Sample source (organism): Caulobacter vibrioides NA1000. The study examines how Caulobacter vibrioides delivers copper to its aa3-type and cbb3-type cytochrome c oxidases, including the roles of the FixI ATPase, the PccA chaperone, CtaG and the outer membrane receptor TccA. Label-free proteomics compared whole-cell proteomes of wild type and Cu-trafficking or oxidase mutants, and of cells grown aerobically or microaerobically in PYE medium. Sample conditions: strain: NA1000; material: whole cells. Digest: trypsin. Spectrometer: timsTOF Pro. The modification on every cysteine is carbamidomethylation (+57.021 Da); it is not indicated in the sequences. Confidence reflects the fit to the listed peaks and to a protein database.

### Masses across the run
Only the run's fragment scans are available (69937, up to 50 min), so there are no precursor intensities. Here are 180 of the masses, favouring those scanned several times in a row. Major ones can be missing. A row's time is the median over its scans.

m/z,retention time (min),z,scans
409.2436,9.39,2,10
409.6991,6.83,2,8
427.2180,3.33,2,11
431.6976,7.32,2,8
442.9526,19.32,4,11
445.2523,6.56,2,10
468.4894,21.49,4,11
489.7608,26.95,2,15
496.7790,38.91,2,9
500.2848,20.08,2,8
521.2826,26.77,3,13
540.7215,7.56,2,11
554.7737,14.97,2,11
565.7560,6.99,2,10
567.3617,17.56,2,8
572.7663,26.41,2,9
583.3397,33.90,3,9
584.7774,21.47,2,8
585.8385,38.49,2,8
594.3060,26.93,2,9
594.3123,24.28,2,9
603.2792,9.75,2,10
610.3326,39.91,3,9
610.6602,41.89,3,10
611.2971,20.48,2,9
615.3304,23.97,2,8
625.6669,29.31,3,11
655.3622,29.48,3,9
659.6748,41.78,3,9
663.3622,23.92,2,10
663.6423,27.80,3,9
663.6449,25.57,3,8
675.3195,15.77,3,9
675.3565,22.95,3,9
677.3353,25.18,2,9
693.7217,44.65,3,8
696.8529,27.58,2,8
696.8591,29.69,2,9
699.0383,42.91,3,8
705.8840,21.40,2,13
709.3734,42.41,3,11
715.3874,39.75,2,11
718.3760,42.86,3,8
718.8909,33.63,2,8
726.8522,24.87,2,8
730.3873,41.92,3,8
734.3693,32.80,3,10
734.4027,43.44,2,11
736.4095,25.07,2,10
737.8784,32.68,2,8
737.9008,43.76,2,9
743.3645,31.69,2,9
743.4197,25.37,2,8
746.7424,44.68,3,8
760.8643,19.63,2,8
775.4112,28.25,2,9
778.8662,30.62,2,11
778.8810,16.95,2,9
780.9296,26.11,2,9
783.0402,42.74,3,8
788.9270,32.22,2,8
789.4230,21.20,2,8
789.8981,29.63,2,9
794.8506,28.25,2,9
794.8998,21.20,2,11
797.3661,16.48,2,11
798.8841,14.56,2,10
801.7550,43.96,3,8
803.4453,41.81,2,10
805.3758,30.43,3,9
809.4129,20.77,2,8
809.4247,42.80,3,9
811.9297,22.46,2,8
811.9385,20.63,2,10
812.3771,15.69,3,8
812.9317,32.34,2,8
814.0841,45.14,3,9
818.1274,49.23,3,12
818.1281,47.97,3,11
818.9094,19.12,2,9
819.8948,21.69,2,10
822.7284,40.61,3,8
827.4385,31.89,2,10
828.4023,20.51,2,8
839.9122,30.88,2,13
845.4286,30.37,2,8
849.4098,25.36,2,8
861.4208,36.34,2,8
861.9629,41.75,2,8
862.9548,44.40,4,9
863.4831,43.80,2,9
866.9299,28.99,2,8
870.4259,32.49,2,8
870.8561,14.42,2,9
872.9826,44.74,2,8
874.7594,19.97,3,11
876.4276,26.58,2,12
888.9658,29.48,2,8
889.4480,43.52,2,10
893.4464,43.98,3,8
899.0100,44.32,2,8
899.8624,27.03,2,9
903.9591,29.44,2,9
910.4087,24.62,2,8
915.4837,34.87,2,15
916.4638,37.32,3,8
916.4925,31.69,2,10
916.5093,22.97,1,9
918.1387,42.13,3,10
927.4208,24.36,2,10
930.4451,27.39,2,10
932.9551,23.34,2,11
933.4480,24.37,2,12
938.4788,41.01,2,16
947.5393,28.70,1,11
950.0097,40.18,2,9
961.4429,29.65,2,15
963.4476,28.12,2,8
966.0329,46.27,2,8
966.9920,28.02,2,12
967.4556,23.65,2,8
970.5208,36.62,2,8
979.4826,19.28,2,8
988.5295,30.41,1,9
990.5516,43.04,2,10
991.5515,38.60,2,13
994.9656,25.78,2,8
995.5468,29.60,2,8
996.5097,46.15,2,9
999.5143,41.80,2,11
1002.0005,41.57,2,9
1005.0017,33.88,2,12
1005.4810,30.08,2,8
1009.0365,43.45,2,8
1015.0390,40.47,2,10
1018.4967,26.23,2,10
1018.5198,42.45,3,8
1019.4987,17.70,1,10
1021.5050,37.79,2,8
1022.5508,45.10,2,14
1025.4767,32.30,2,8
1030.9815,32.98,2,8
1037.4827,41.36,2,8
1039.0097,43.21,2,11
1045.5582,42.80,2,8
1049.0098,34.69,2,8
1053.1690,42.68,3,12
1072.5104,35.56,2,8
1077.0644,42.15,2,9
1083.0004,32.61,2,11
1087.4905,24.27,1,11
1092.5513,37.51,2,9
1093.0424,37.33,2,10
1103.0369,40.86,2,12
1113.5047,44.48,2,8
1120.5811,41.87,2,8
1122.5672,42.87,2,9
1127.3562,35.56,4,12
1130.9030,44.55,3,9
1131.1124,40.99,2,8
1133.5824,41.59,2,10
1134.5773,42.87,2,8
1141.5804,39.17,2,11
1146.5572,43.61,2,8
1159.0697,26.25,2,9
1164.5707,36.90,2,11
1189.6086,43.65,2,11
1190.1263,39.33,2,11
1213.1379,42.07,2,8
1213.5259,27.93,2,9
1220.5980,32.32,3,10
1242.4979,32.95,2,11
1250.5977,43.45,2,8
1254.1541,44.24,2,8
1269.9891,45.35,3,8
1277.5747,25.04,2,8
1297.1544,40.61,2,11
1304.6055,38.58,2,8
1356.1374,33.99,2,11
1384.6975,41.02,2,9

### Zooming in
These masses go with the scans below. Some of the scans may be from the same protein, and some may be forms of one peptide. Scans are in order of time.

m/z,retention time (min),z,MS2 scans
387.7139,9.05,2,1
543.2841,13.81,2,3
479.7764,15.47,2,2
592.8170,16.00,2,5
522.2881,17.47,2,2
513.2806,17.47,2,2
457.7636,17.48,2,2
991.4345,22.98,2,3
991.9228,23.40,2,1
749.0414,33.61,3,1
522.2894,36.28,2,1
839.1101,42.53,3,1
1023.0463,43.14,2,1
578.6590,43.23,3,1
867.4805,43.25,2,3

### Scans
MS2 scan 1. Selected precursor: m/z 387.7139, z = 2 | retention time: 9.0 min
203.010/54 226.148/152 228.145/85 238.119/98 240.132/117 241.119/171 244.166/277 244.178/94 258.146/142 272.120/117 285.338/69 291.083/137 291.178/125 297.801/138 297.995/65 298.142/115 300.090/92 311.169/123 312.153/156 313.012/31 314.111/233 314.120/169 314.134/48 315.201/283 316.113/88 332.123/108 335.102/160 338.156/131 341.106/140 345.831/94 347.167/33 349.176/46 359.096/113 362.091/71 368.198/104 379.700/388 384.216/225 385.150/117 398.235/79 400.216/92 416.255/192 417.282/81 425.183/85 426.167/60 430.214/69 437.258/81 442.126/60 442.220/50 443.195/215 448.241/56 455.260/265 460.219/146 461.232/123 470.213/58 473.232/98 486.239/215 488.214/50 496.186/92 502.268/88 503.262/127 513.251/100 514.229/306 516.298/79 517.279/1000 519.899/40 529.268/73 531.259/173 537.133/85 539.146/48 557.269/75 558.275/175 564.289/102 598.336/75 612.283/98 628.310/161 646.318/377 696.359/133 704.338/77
Putative IDs:
* KEAMAPK | good
Assigned peaks: 244.17: y2, 315.20: y3, 517.28: y5, 646.32: y6, 258.15: b2, 460.22: b4, 531.26: b5, 628.31: b6, 240.13: b2-H2O, 241.12: b2-NH3, 311.17: b3-H2O, 312.15: b3-NH3, 443.20: b4-NH3, 513.25: b5-H2O, 514.23: b5-NH3, 503.26: a5

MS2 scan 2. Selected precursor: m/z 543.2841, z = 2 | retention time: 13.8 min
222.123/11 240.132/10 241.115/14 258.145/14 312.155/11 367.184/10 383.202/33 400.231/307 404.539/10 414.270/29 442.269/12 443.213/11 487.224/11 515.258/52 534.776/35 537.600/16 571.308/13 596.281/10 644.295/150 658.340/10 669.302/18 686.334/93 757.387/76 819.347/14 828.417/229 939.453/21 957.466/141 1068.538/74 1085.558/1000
Putative IDs:
* KEAIEDPQR | tentative
* KEALEDPQR | tentative
Mass alone cannot separate the I and L versions.
Assigned peaks under the best match: 400.23: y3, 515.26: y4, 644.30: y5, 757.39: y6, 828.42: y7, 957.47: y8, 258.15: b2, 442.27: b4, 571.31: b5, 686.33: b6, 383.20: y3-NH3, 939.45: y8-H2O, 240.13: b2-H2O, 241.12: b2-NH3, 312.16: b3-NH3, 669.30: b6-NH3, 414.27: a4, 658.34: a6, 534.78: parent-NH3²⁺, 1085.56: parent, 443.21: internal EAIE

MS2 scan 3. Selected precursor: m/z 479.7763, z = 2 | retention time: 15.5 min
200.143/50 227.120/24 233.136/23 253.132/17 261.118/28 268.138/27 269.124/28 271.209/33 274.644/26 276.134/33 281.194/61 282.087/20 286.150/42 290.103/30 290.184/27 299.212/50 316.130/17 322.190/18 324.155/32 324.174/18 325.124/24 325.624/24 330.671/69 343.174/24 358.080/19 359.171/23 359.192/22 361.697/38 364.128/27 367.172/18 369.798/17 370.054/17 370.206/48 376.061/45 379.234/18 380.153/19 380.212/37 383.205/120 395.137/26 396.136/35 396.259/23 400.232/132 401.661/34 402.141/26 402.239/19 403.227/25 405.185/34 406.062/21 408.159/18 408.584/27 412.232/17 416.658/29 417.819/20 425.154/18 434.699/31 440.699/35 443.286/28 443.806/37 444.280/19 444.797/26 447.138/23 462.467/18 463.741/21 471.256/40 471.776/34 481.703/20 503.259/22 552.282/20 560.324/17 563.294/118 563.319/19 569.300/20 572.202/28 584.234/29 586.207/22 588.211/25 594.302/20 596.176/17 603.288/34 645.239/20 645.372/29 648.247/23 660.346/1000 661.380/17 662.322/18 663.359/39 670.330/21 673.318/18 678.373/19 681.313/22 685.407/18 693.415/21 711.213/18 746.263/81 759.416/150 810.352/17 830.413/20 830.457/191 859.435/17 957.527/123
Putative IDs:
* KAVPYPQR | firm
Assigned peaks: 400.23: y3, 563.29: y4, 660.35: y5, 330.67: y5²⁺, 759.42: y6, 380.21: y6²⁺, 830.46: y7, 200.14: b2, 299.21: b3, 396.26: b4, 286.15: y2-NH3, 383.21: y3-NH3, 281.19: b3-H2O, 379.23: b4-NH3, 271.21: a3, 471.26: parent-NH3²⁺

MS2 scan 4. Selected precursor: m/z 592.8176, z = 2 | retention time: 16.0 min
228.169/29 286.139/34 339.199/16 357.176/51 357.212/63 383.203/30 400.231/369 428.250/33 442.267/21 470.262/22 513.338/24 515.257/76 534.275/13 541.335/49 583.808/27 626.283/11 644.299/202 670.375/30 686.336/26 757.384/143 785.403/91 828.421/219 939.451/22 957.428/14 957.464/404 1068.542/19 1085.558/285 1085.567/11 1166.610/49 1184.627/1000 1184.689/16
Putative IDs:
* VKEAIEDPQR | tentative
* VKEALEDPQR | tentative
Mass alone cannot separate the I and L versions.
Assigned peaks under the best match: 400.23: y3, 515.26: y4, 644.30: y5, 757.38: y6, 828.42: y7, 957.46: y8, 1085.56: y9, 228.17: b2, 357.21: b3, 428.25: b4, 541.34: b5, 670.38: b6, 785.40: b7, 383.20: y3-NH3, 626.28: y5-H2O, 939.45: y8-H2O, 534.28: y9-H2O²⁺, 339.20: b3-H2O, 513.34: a5, 583.81: parent-H2O²⁺, 1184.63: parent, 442.27: internal KEAI

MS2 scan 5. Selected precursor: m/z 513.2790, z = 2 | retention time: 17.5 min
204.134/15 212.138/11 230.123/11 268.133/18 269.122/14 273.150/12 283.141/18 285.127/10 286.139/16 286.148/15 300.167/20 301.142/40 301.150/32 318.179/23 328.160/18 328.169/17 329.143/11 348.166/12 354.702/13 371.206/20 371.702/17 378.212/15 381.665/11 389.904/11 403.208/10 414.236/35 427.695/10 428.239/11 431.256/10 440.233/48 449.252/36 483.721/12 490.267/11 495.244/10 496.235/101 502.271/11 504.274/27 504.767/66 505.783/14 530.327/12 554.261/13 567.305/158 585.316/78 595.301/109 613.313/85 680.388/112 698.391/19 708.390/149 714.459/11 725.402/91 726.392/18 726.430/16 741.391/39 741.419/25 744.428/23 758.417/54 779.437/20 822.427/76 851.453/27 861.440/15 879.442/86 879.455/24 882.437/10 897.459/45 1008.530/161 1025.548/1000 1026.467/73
Putative IDs:
* (pyro)-ERPMVINGK | tentative
Assigned peaks: 204.13: y2, 318.18: y3, 431.26: y4, 530.33: y5, 758.42: y7, 496.24: b4, 595.30: b5, 708.39: b6, 354.70: b6²⁺, 822.43: b7, 879.46: b8, 440.23: b8²⁺, 300.17: y3-H2O, 301.15: y3-NH3, 414.24: y4-NH3, 741.39: y7-NH3, 371.21: y7-NH3²⁺, 449.25: y8-NH3²⁺, 348.17: b3-NH3, 403.21: b7-NH3²⁺, 861.44: b8-H2O, 567.31: a5, 680.39: a6, 851.45: a8, 504.27: parent-H2O²⁺, 504.77: parent-NH3²⁺, 328.17: internal PMV

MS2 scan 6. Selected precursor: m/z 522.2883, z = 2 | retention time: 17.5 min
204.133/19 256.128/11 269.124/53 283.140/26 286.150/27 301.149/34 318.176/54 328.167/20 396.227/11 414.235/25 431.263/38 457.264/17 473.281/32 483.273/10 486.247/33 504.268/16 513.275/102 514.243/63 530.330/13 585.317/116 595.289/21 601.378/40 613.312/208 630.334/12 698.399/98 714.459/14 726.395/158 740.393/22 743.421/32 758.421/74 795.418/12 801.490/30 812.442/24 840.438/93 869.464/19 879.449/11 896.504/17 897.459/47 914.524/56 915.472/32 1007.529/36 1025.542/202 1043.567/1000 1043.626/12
Putative IDs:
* ERPMVINGK | firm
Assigned peaks: 204.13: y2, 318.18: y3, 431.26: y4, 530.33: y5, 758.42: y7, 914.52: y8, 286.15: b2, 514.24: b4, 613.31: b5, 726.40: b6, 840.44: b7, 897.46: b8, 301.15: y3-NH3, 414.24: y4-NH3, 269.12: b2-NH3, 879.45: b8-H2O, 486.25: a4, 585.32: a5, 698.40: a6, 812.44: a7, 869.46: a8, 513.28: parent-H2O²⁺, 1043.57: parent, 328.17: internal PMV

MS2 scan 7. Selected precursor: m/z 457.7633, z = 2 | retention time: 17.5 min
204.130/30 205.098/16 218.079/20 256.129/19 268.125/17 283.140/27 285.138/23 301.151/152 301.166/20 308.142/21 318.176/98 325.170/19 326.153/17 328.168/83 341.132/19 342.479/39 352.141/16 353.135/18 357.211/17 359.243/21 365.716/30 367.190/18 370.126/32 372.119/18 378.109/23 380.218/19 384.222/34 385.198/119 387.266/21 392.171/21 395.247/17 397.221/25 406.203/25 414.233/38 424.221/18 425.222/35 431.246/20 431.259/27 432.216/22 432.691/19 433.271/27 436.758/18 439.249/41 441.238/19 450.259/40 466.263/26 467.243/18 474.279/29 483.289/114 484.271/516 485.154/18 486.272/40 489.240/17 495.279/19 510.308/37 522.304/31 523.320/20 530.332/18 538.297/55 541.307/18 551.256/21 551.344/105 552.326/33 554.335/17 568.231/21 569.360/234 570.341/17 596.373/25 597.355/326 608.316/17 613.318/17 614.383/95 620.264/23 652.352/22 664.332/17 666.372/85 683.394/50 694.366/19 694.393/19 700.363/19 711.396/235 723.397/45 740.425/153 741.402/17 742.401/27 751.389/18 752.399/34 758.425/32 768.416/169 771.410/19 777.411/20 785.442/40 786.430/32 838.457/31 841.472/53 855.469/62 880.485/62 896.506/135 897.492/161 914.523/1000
Compared with scan 6, the neutral mass is about 129.05 Da lighter. Recurring here: that scan's y2, y3, y4, y5 and y7. Moved by the same mass: scan 6's b4 to 385.20 (b3 here), b5 to 484.27 (b4 here), b6 to 597.36 (b5 here), b7 to 711.40 (b6 here), b8 to 768.42 (b7 here).
Putative IDs:
* RPMVINGK | firm
Assigned peaks: 204.13: y2, 318.18: y3, 431.26: y4, 530.33: y5, 758.43: y7, 385.20: b3, 484.27: b4, 597.36: b5, 711.40: b6, 768.42: b7, 301.15: y3-NH3, 414.23: y4-NH3, 741.40: y7-NH3, 367.19: b3-H2O, 466.26: b4-H2O, 467.24: b4-NH3, 694.37: b6-NH3, 751.39: b7-NH3, 357.21: a3, 569.36: a5, 740.43: a7, 914.52: parent, 328.17: internal PMV, 384.22: internal VING

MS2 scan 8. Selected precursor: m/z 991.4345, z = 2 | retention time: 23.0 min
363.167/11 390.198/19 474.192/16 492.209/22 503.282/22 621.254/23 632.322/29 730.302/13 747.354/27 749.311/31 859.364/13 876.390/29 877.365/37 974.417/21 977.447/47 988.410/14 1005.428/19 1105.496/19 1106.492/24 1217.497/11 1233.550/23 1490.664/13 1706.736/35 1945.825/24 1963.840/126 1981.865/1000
Putative IDs:
* FQSEEQQQTEDELQDK | firm
Assigned peaks: 390.20: y3, 503.28: y4, 632.32: y5, 747.35: y6, 876.39: y7, 977.45: y8, 1105.50: y9, 1233.55: y10, 1490.66: y12, 1706.74: y14, 363.17: b3, 492.21: b4, 621.25: b5, 749.31: b6, 877.37: b7, 1005.43: b8, 1106.49: b9, 474.19: b4-H2O, 859.36: b7-H2O, 988.41: b8-NH3, 1217.50: b10-H2O, 1981.87: parent

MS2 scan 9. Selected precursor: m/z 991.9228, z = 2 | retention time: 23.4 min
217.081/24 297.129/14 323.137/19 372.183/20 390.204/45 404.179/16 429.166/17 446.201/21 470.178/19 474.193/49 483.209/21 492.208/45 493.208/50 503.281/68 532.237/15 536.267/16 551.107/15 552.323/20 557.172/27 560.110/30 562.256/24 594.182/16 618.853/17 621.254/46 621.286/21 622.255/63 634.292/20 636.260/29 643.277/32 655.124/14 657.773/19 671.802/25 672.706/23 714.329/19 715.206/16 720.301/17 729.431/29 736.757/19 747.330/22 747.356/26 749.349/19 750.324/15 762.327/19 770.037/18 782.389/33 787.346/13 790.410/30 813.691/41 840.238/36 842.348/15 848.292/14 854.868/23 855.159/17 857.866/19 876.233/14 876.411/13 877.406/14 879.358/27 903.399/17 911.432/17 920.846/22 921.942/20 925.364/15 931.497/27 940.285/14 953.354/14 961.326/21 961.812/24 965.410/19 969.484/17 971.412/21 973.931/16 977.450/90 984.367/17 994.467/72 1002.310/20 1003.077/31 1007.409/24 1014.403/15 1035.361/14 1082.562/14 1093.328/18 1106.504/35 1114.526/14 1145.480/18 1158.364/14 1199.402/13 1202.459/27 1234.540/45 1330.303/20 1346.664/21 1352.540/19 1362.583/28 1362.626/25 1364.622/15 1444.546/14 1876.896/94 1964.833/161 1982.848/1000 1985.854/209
Against scan 8, the neutral mass is about 0.98 Da heavier. Recurring here: that scan's b4, b5, y3, y4, y6 and y8. Moved by the same mass: that scan's y10 to 1234.54.
Putative IDs:
* FQSEEQQQ(deam)TEDELQDK | fair
* FQSEEQQ(deam)QTEDELQDK | speculative
The peaks do not settle the modification site.
Assigned peaks under the best match: 390.20: y3, 503.28: y4, 747.36: y6, 876.41: y7, 977.45: y8, 1106.50: y9, 1234.54: y10, 1362.58: y11, 492.21: b4, 621.25: b5, 372.18: y3-H2O, 474.19: b4-H2O, 1982.85: parent

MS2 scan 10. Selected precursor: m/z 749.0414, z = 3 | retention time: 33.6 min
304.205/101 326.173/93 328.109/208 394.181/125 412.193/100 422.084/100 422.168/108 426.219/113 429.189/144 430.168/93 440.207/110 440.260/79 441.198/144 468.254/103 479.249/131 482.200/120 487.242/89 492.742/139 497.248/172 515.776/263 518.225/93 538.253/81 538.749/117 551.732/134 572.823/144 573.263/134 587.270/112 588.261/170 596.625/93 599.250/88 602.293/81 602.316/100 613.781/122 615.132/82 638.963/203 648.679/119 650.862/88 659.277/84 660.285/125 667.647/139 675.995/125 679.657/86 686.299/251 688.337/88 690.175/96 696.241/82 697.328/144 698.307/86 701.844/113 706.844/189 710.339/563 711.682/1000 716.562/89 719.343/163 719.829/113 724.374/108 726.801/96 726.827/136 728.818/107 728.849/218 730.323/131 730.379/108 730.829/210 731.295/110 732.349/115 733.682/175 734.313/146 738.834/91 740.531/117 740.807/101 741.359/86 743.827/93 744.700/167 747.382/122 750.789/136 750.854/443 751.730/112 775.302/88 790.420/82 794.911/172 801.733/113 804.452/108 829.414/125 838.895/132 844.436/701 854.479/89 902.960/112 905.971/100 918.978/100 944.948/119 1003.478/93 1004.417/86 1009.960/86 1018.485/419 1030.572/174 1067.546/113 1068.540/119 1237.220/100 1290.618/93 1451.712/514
Putative IDs:
* LPDDFAGACGVIGKPYSGHGVK | good
Assigned peaks: 440.26: y4, 747.38: y7, 844.44: y8, 829.41: y17²⁺, 902.96: y18²⁺, 326.17: b3, 441.20: b4, 588.26: b5, 1004.42: b10, 698.31: b7-H2O, 741.36: b15-NH3²⁺

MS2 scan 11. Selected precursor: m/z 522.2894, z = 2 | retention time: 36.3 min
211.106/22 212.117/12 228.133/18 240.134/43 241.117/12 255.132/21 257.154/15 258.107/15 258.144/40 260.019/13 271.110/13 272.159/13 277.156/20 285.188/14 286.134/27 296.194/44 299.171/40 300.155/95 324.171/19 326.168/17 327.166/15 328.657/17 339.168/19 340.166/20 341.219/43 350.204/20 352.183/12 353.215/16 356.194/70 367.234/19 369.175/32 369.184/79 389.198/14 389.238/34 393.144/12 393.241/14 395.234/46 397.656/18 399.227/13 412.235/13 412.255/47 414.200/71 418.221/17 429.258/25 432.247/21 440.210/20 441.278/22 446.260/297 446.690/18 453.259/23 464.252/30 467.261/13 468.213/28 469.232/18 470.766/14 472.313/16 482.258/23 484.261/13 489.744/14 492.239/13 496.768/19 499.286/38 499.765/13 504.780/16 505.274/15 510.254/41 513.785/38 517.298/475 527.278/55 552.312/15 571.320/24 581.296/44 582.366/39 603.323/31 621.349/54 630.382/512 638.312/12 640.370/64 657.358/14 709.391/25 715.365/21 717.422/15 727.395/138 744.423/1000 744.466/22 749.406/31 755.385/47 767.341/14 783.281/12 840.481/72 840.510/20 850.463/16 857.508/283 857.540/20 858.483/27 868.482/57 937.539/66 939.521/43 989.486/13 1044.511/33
Putative IDs:
* DALNLAGIEK | firm
Assigned peaks: 389.24: y3, 446.26: y4, 517.30: y5, 630.38: y6, 744.42: y7, 857.51: y8, 429.26: y8²⁺, 300.16: b3, 414.20: b4, 527.28: b5, 258.14: y2-H2O, 499.29: y5-H2O, 727.40: y7-NH3, 840.48: y8-NH3, 510.25: b5-NH3, 581.30: b6-NH3, 638.31: b7-NH3, 272.16: a3, 228.13: internal LN, 299.17: internal ALN, 341.22: internal LNL, 356.19: internal NLAG, 412.26: internal ALNL

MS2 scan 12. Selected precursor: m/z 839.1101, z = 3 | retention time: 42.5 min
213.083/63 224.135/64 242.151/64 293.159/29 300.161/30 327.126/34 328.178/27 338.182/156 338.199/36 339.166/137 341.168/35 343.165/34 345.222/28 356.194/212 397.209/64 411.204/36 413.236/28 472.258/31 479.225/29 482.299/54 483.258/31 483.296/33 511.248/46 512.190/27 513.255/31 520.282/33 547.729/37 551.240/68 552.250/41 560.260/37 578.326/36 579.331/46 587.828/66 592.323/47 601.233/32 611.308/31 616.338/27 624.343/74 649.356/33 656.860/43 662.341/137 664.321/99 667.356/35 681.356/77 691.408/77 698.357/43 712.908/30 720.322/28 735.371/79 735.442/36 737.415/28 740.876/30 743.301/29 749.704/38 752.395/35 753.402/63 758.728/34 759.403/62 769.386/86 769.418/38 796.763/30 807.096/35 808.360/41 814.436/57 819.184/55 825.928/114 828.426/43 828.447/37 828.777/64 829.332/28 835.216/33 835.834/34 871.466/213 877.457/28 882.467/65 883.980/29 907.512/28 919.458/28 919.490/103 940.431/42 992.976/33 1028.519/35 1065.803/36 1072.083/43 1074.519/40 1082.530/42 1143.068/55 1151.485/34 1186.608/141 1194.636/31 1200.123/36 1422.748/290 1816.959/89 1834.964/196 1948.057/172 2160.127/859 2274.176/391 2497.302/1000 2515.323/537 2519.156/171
Putative IDs:
* QLNPDLALIDVHLSDGPTGVDVAR | firm
Assigned peaks: 345.22: y3, 616.34: y6, 814.44: y8, 871.47: y9, 1186.61: y12, 662.34: y13²⁺, 1422.75: y14, 769.39: y15²⁺, 825.93: y16²⁺, 882.47: y17²⁺, 1834.96: y18, 1948.06: y19, 2160.13: y21, 2274.18: y22, 758.73: y22³⁺, 242.15: b2, 356.19: b3, 681.36: b6, 752.40: b7, 300.16: y6-NH3²⁺, 1816.96: y18-H2O, 224.14: b2-H2O, 338.18: b3-H2O, 339.17: b3-NH3, 551.24: b5-NH3, 664.32: b6-NH3, 735.37: b7-NH3, 656.86: b12-NH3²⁺, 712.91: b13-H2O²⁺, 2515.32: parent, 397.21: internal PDLA

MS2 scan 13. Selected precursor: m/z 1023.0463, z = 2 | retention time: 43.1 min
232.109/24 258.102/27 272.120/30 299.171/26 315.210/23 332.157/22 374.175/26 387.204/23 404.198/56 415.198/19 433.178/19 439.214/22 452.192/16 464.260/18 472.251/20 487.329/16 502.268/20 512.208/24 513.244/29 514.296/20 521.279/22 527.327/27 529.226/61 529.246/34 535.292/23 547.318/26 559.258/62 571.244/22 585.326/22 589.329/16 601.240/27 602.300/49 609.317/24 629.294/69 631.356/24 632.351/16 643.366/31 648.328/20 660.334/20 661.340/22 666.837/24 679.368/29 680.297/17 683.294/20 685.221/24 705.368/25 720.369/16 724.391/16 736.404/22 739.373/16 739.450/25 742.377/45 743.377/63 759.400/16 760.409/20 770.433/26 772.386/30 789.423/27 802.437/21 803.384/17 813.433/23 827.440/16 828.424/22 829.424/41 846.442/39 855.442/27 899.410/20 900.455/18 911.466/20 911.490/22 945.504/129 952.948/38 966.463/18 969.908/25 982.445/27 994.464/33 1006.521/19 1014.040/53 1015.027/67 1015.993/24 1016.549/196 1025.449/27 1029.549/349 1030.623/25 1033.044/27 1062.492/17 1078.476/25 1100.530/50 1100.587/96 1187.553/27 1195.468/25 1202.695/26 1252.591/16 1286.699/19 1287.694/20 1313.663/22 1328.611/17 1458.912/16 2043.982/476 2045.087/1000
Putative IDs:
* QFGVDVISVAPGPVASGFAAR | good
Assigned peaks: 464.26: y4, 521.28: y5, 1029.55: y11, 1100.59: y12, 1286.70: y14, 759.40: b7, 846.44: b8, 945.50: b9, 1016.55: b10, 661.34: y7-H2O, 760.41: y8-H2O, 415.20: b4-NH3, 529.25: b5-H2O, 629.29: b6-NH3, 742.38: b7-NH3, 828.42: b8-H2O, 829.42: b8-NH3, 1014.04: parent-H2O²⁺, 2045.09: parent, 1287.69: y14 13C

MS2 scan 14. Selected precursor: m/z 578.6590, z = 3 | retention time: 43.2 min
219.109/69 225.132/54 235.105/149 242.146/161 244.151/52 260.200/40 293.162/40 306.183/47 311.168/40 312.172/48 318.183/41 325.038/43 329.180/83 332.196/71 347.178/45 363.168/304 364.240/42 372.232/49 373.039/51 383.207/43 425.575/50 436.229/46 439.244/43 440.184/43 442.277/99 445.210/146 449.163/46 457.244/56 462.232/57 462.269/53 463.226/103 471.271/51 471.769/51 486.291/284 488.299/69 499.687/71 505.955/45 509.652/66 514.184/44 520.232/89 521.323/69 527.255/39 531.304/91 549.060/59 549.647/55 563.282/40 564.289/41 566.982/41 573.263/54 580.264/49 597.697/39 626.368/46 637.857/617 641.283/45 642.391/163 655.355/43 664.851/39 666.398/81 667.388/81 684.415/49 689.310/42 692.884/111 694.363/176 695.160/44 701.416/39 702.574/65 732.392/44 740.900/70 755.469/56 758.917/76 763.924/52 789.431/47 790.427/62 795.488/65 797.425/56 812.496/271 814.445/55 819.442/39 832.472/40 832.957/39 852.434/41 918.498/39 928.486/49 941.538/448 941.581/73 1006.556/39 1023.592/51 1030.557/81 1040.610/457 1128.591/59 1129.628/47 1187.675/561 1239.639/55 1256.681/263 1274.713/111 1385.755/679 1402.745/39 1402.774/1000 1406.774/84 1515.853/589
Putative IDs:
* AFIQSFVEGLRPELK | firm
Assigned peaks: 260.20: y2, 486.29: y4, 642.39: y5, 755.47: y6, 812.50: y7, 941.54: y8, 471.27: y8²⁺, 1040.61: y9, 1187.68: y10, 1274.71: y11, 637.86: y11²⁺, 1402.77: y12, 1515.85: y13, 505.96: y13³⁺, 219.11: b2, 332.20: b3, 694.36: b6, 462.27: y8-H2O²⁺, 1023.59: y9-NH3, 1256.68: y11-H2O, 1385.76: y12-NH3, 692.88: y12-H2O²⁺, 664.85: b12-NH3²⁺, 235.11: internal SF, 311.17: internal IQS-H2O, 329.18: internal IQS, 363.17: internal QSF, 462.23: internal QSFV, 471.77: y8²⁺ 13C

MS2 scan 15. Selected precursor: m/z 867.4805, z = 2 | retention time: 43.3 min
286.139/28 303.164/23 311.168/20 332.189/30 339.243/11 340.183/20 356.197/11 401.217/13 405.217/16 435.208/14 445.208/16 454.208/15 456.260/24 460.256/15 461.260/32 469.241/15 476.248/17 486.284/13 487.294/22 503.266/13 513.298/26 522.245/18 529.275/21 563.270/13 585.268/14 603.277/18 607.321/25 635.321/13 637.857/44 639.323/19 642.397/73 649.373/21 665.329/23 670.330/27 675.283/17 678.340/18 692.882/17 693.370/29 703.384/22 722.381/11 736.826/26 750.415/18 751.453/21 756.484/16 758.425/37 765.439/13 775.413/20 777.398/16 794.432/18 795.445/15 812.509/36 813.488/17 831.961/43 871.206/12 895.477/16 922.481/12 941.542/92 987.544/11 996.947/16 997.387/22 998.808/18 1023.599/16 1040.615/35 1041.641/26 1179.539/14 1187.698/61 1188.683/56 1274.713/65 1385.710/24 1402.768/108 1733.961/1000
Same neutral mass as scan 14, at another charge and at about the same time. Shared peaks include scan 14's y5, y7, y8, y9, y10, y11, y11²⁺ and y12.
Putative IDs:
* AFIQSFVEGLRPELK | firm
Assigned peaks: 486.28: y4, 642.40: y5, 812.51: y7, 941.54: y8, 1040.62: y9, 1187.70: y10, 1274.71: y11, 637.86: y11²⁺, 1402.77: y12, 758.43: y13²⁺, 831.96: y14²⁺, 460.26: b4, 922.48: b8, 794.43: b14²⁺, 1023.60: y9-NH3, 692.88: y12-H2O²⁺, 693.37: y12-NH3²⁺, 529.28: b5-H2O, 775.41: b7-H2O, 1733.96: parent, 286.14: internal VEG, 456.26: internal EGLR, 476.25: internal FIQS

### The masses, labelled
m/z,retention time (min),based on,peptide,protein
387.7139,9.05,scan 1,KEAMAPK,"CSN2 of Bos taurus, a contaminant"
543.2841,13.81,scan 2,KEAIEDPQR (I or L uncertain),sucB
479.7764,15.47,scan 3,KAVPYPQR,"CSN2 of Bos taurus, a contaminant"
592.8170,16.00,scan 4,VKEAIEDPQR (I or L uncertain),sucB
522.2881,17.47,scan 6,ERPMVINGK,sucB
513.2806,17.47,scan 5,(pyro)-ERPMVINGK (uncertain),"sucB, if the peptide is right"
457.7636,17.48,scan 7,RPMVINGK,sucB
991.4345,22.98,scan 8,FQSEEQQQTEDELQDK,"CSN2 of Bos taurus, a contaminant"
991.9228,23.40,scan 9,FQSEEQQQ(deam)TEDELQDK (site uncertain),"CSN2 of Bos taurus, a contaminant"
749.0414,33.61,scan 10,LPDDFAGACGVIGKPYSGHGVK,lovR
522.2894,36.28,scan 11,DALNLAGIEK,sucB
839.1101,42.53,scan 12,QLNPDLALIDVHLSDGPTGVDVAR,lovR
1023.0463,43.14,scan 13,QFGVDVISVAPGPVASGFAAR,Short chain dehydrogenase (A0A0H3CAL7)
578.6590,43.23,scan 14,AFIQSFVEGLRPELK,Short chain dehydrogenase (A0A0H3CAL7)
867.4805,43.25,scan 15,AFIQSFVEGLRPELK,Short chain dehydrogenase (A0A0H3CAL7)

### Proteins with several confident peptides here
- Scans 1, 3, 8 and 9: 3 peptides of Beta-casein (CSN2, P02666, Bos taurus), a common contaminant. These scans cover residues 48-63, 114-120 and 191-198 of its 224 residues.
- Scans 2, 4, 6, 7 and 11: 5 peptides of Dihydrolipoyllysine-residue succinyltransferase component of 2-oxoglutarate dehydrogenase complex (sucB, A0A0H3C529). These scans cover residues 285-294, 350-358 and 388-397 of its 402 residues. Scan 5 may belong here too.
- Scans 10 and 12: 2 peptides of Two-component receiver domain protein LovR (lovR, A0A0H3C6F4). These scans cover residues 48-71 and 91-112 of its 152 residues.
- Scans 13, 14 and 15: 2 peptides of Short chain dehydrogenase (CCNA_02422, A0A0H3CAL7). These scans cover residues 166-201 of its 275 residues.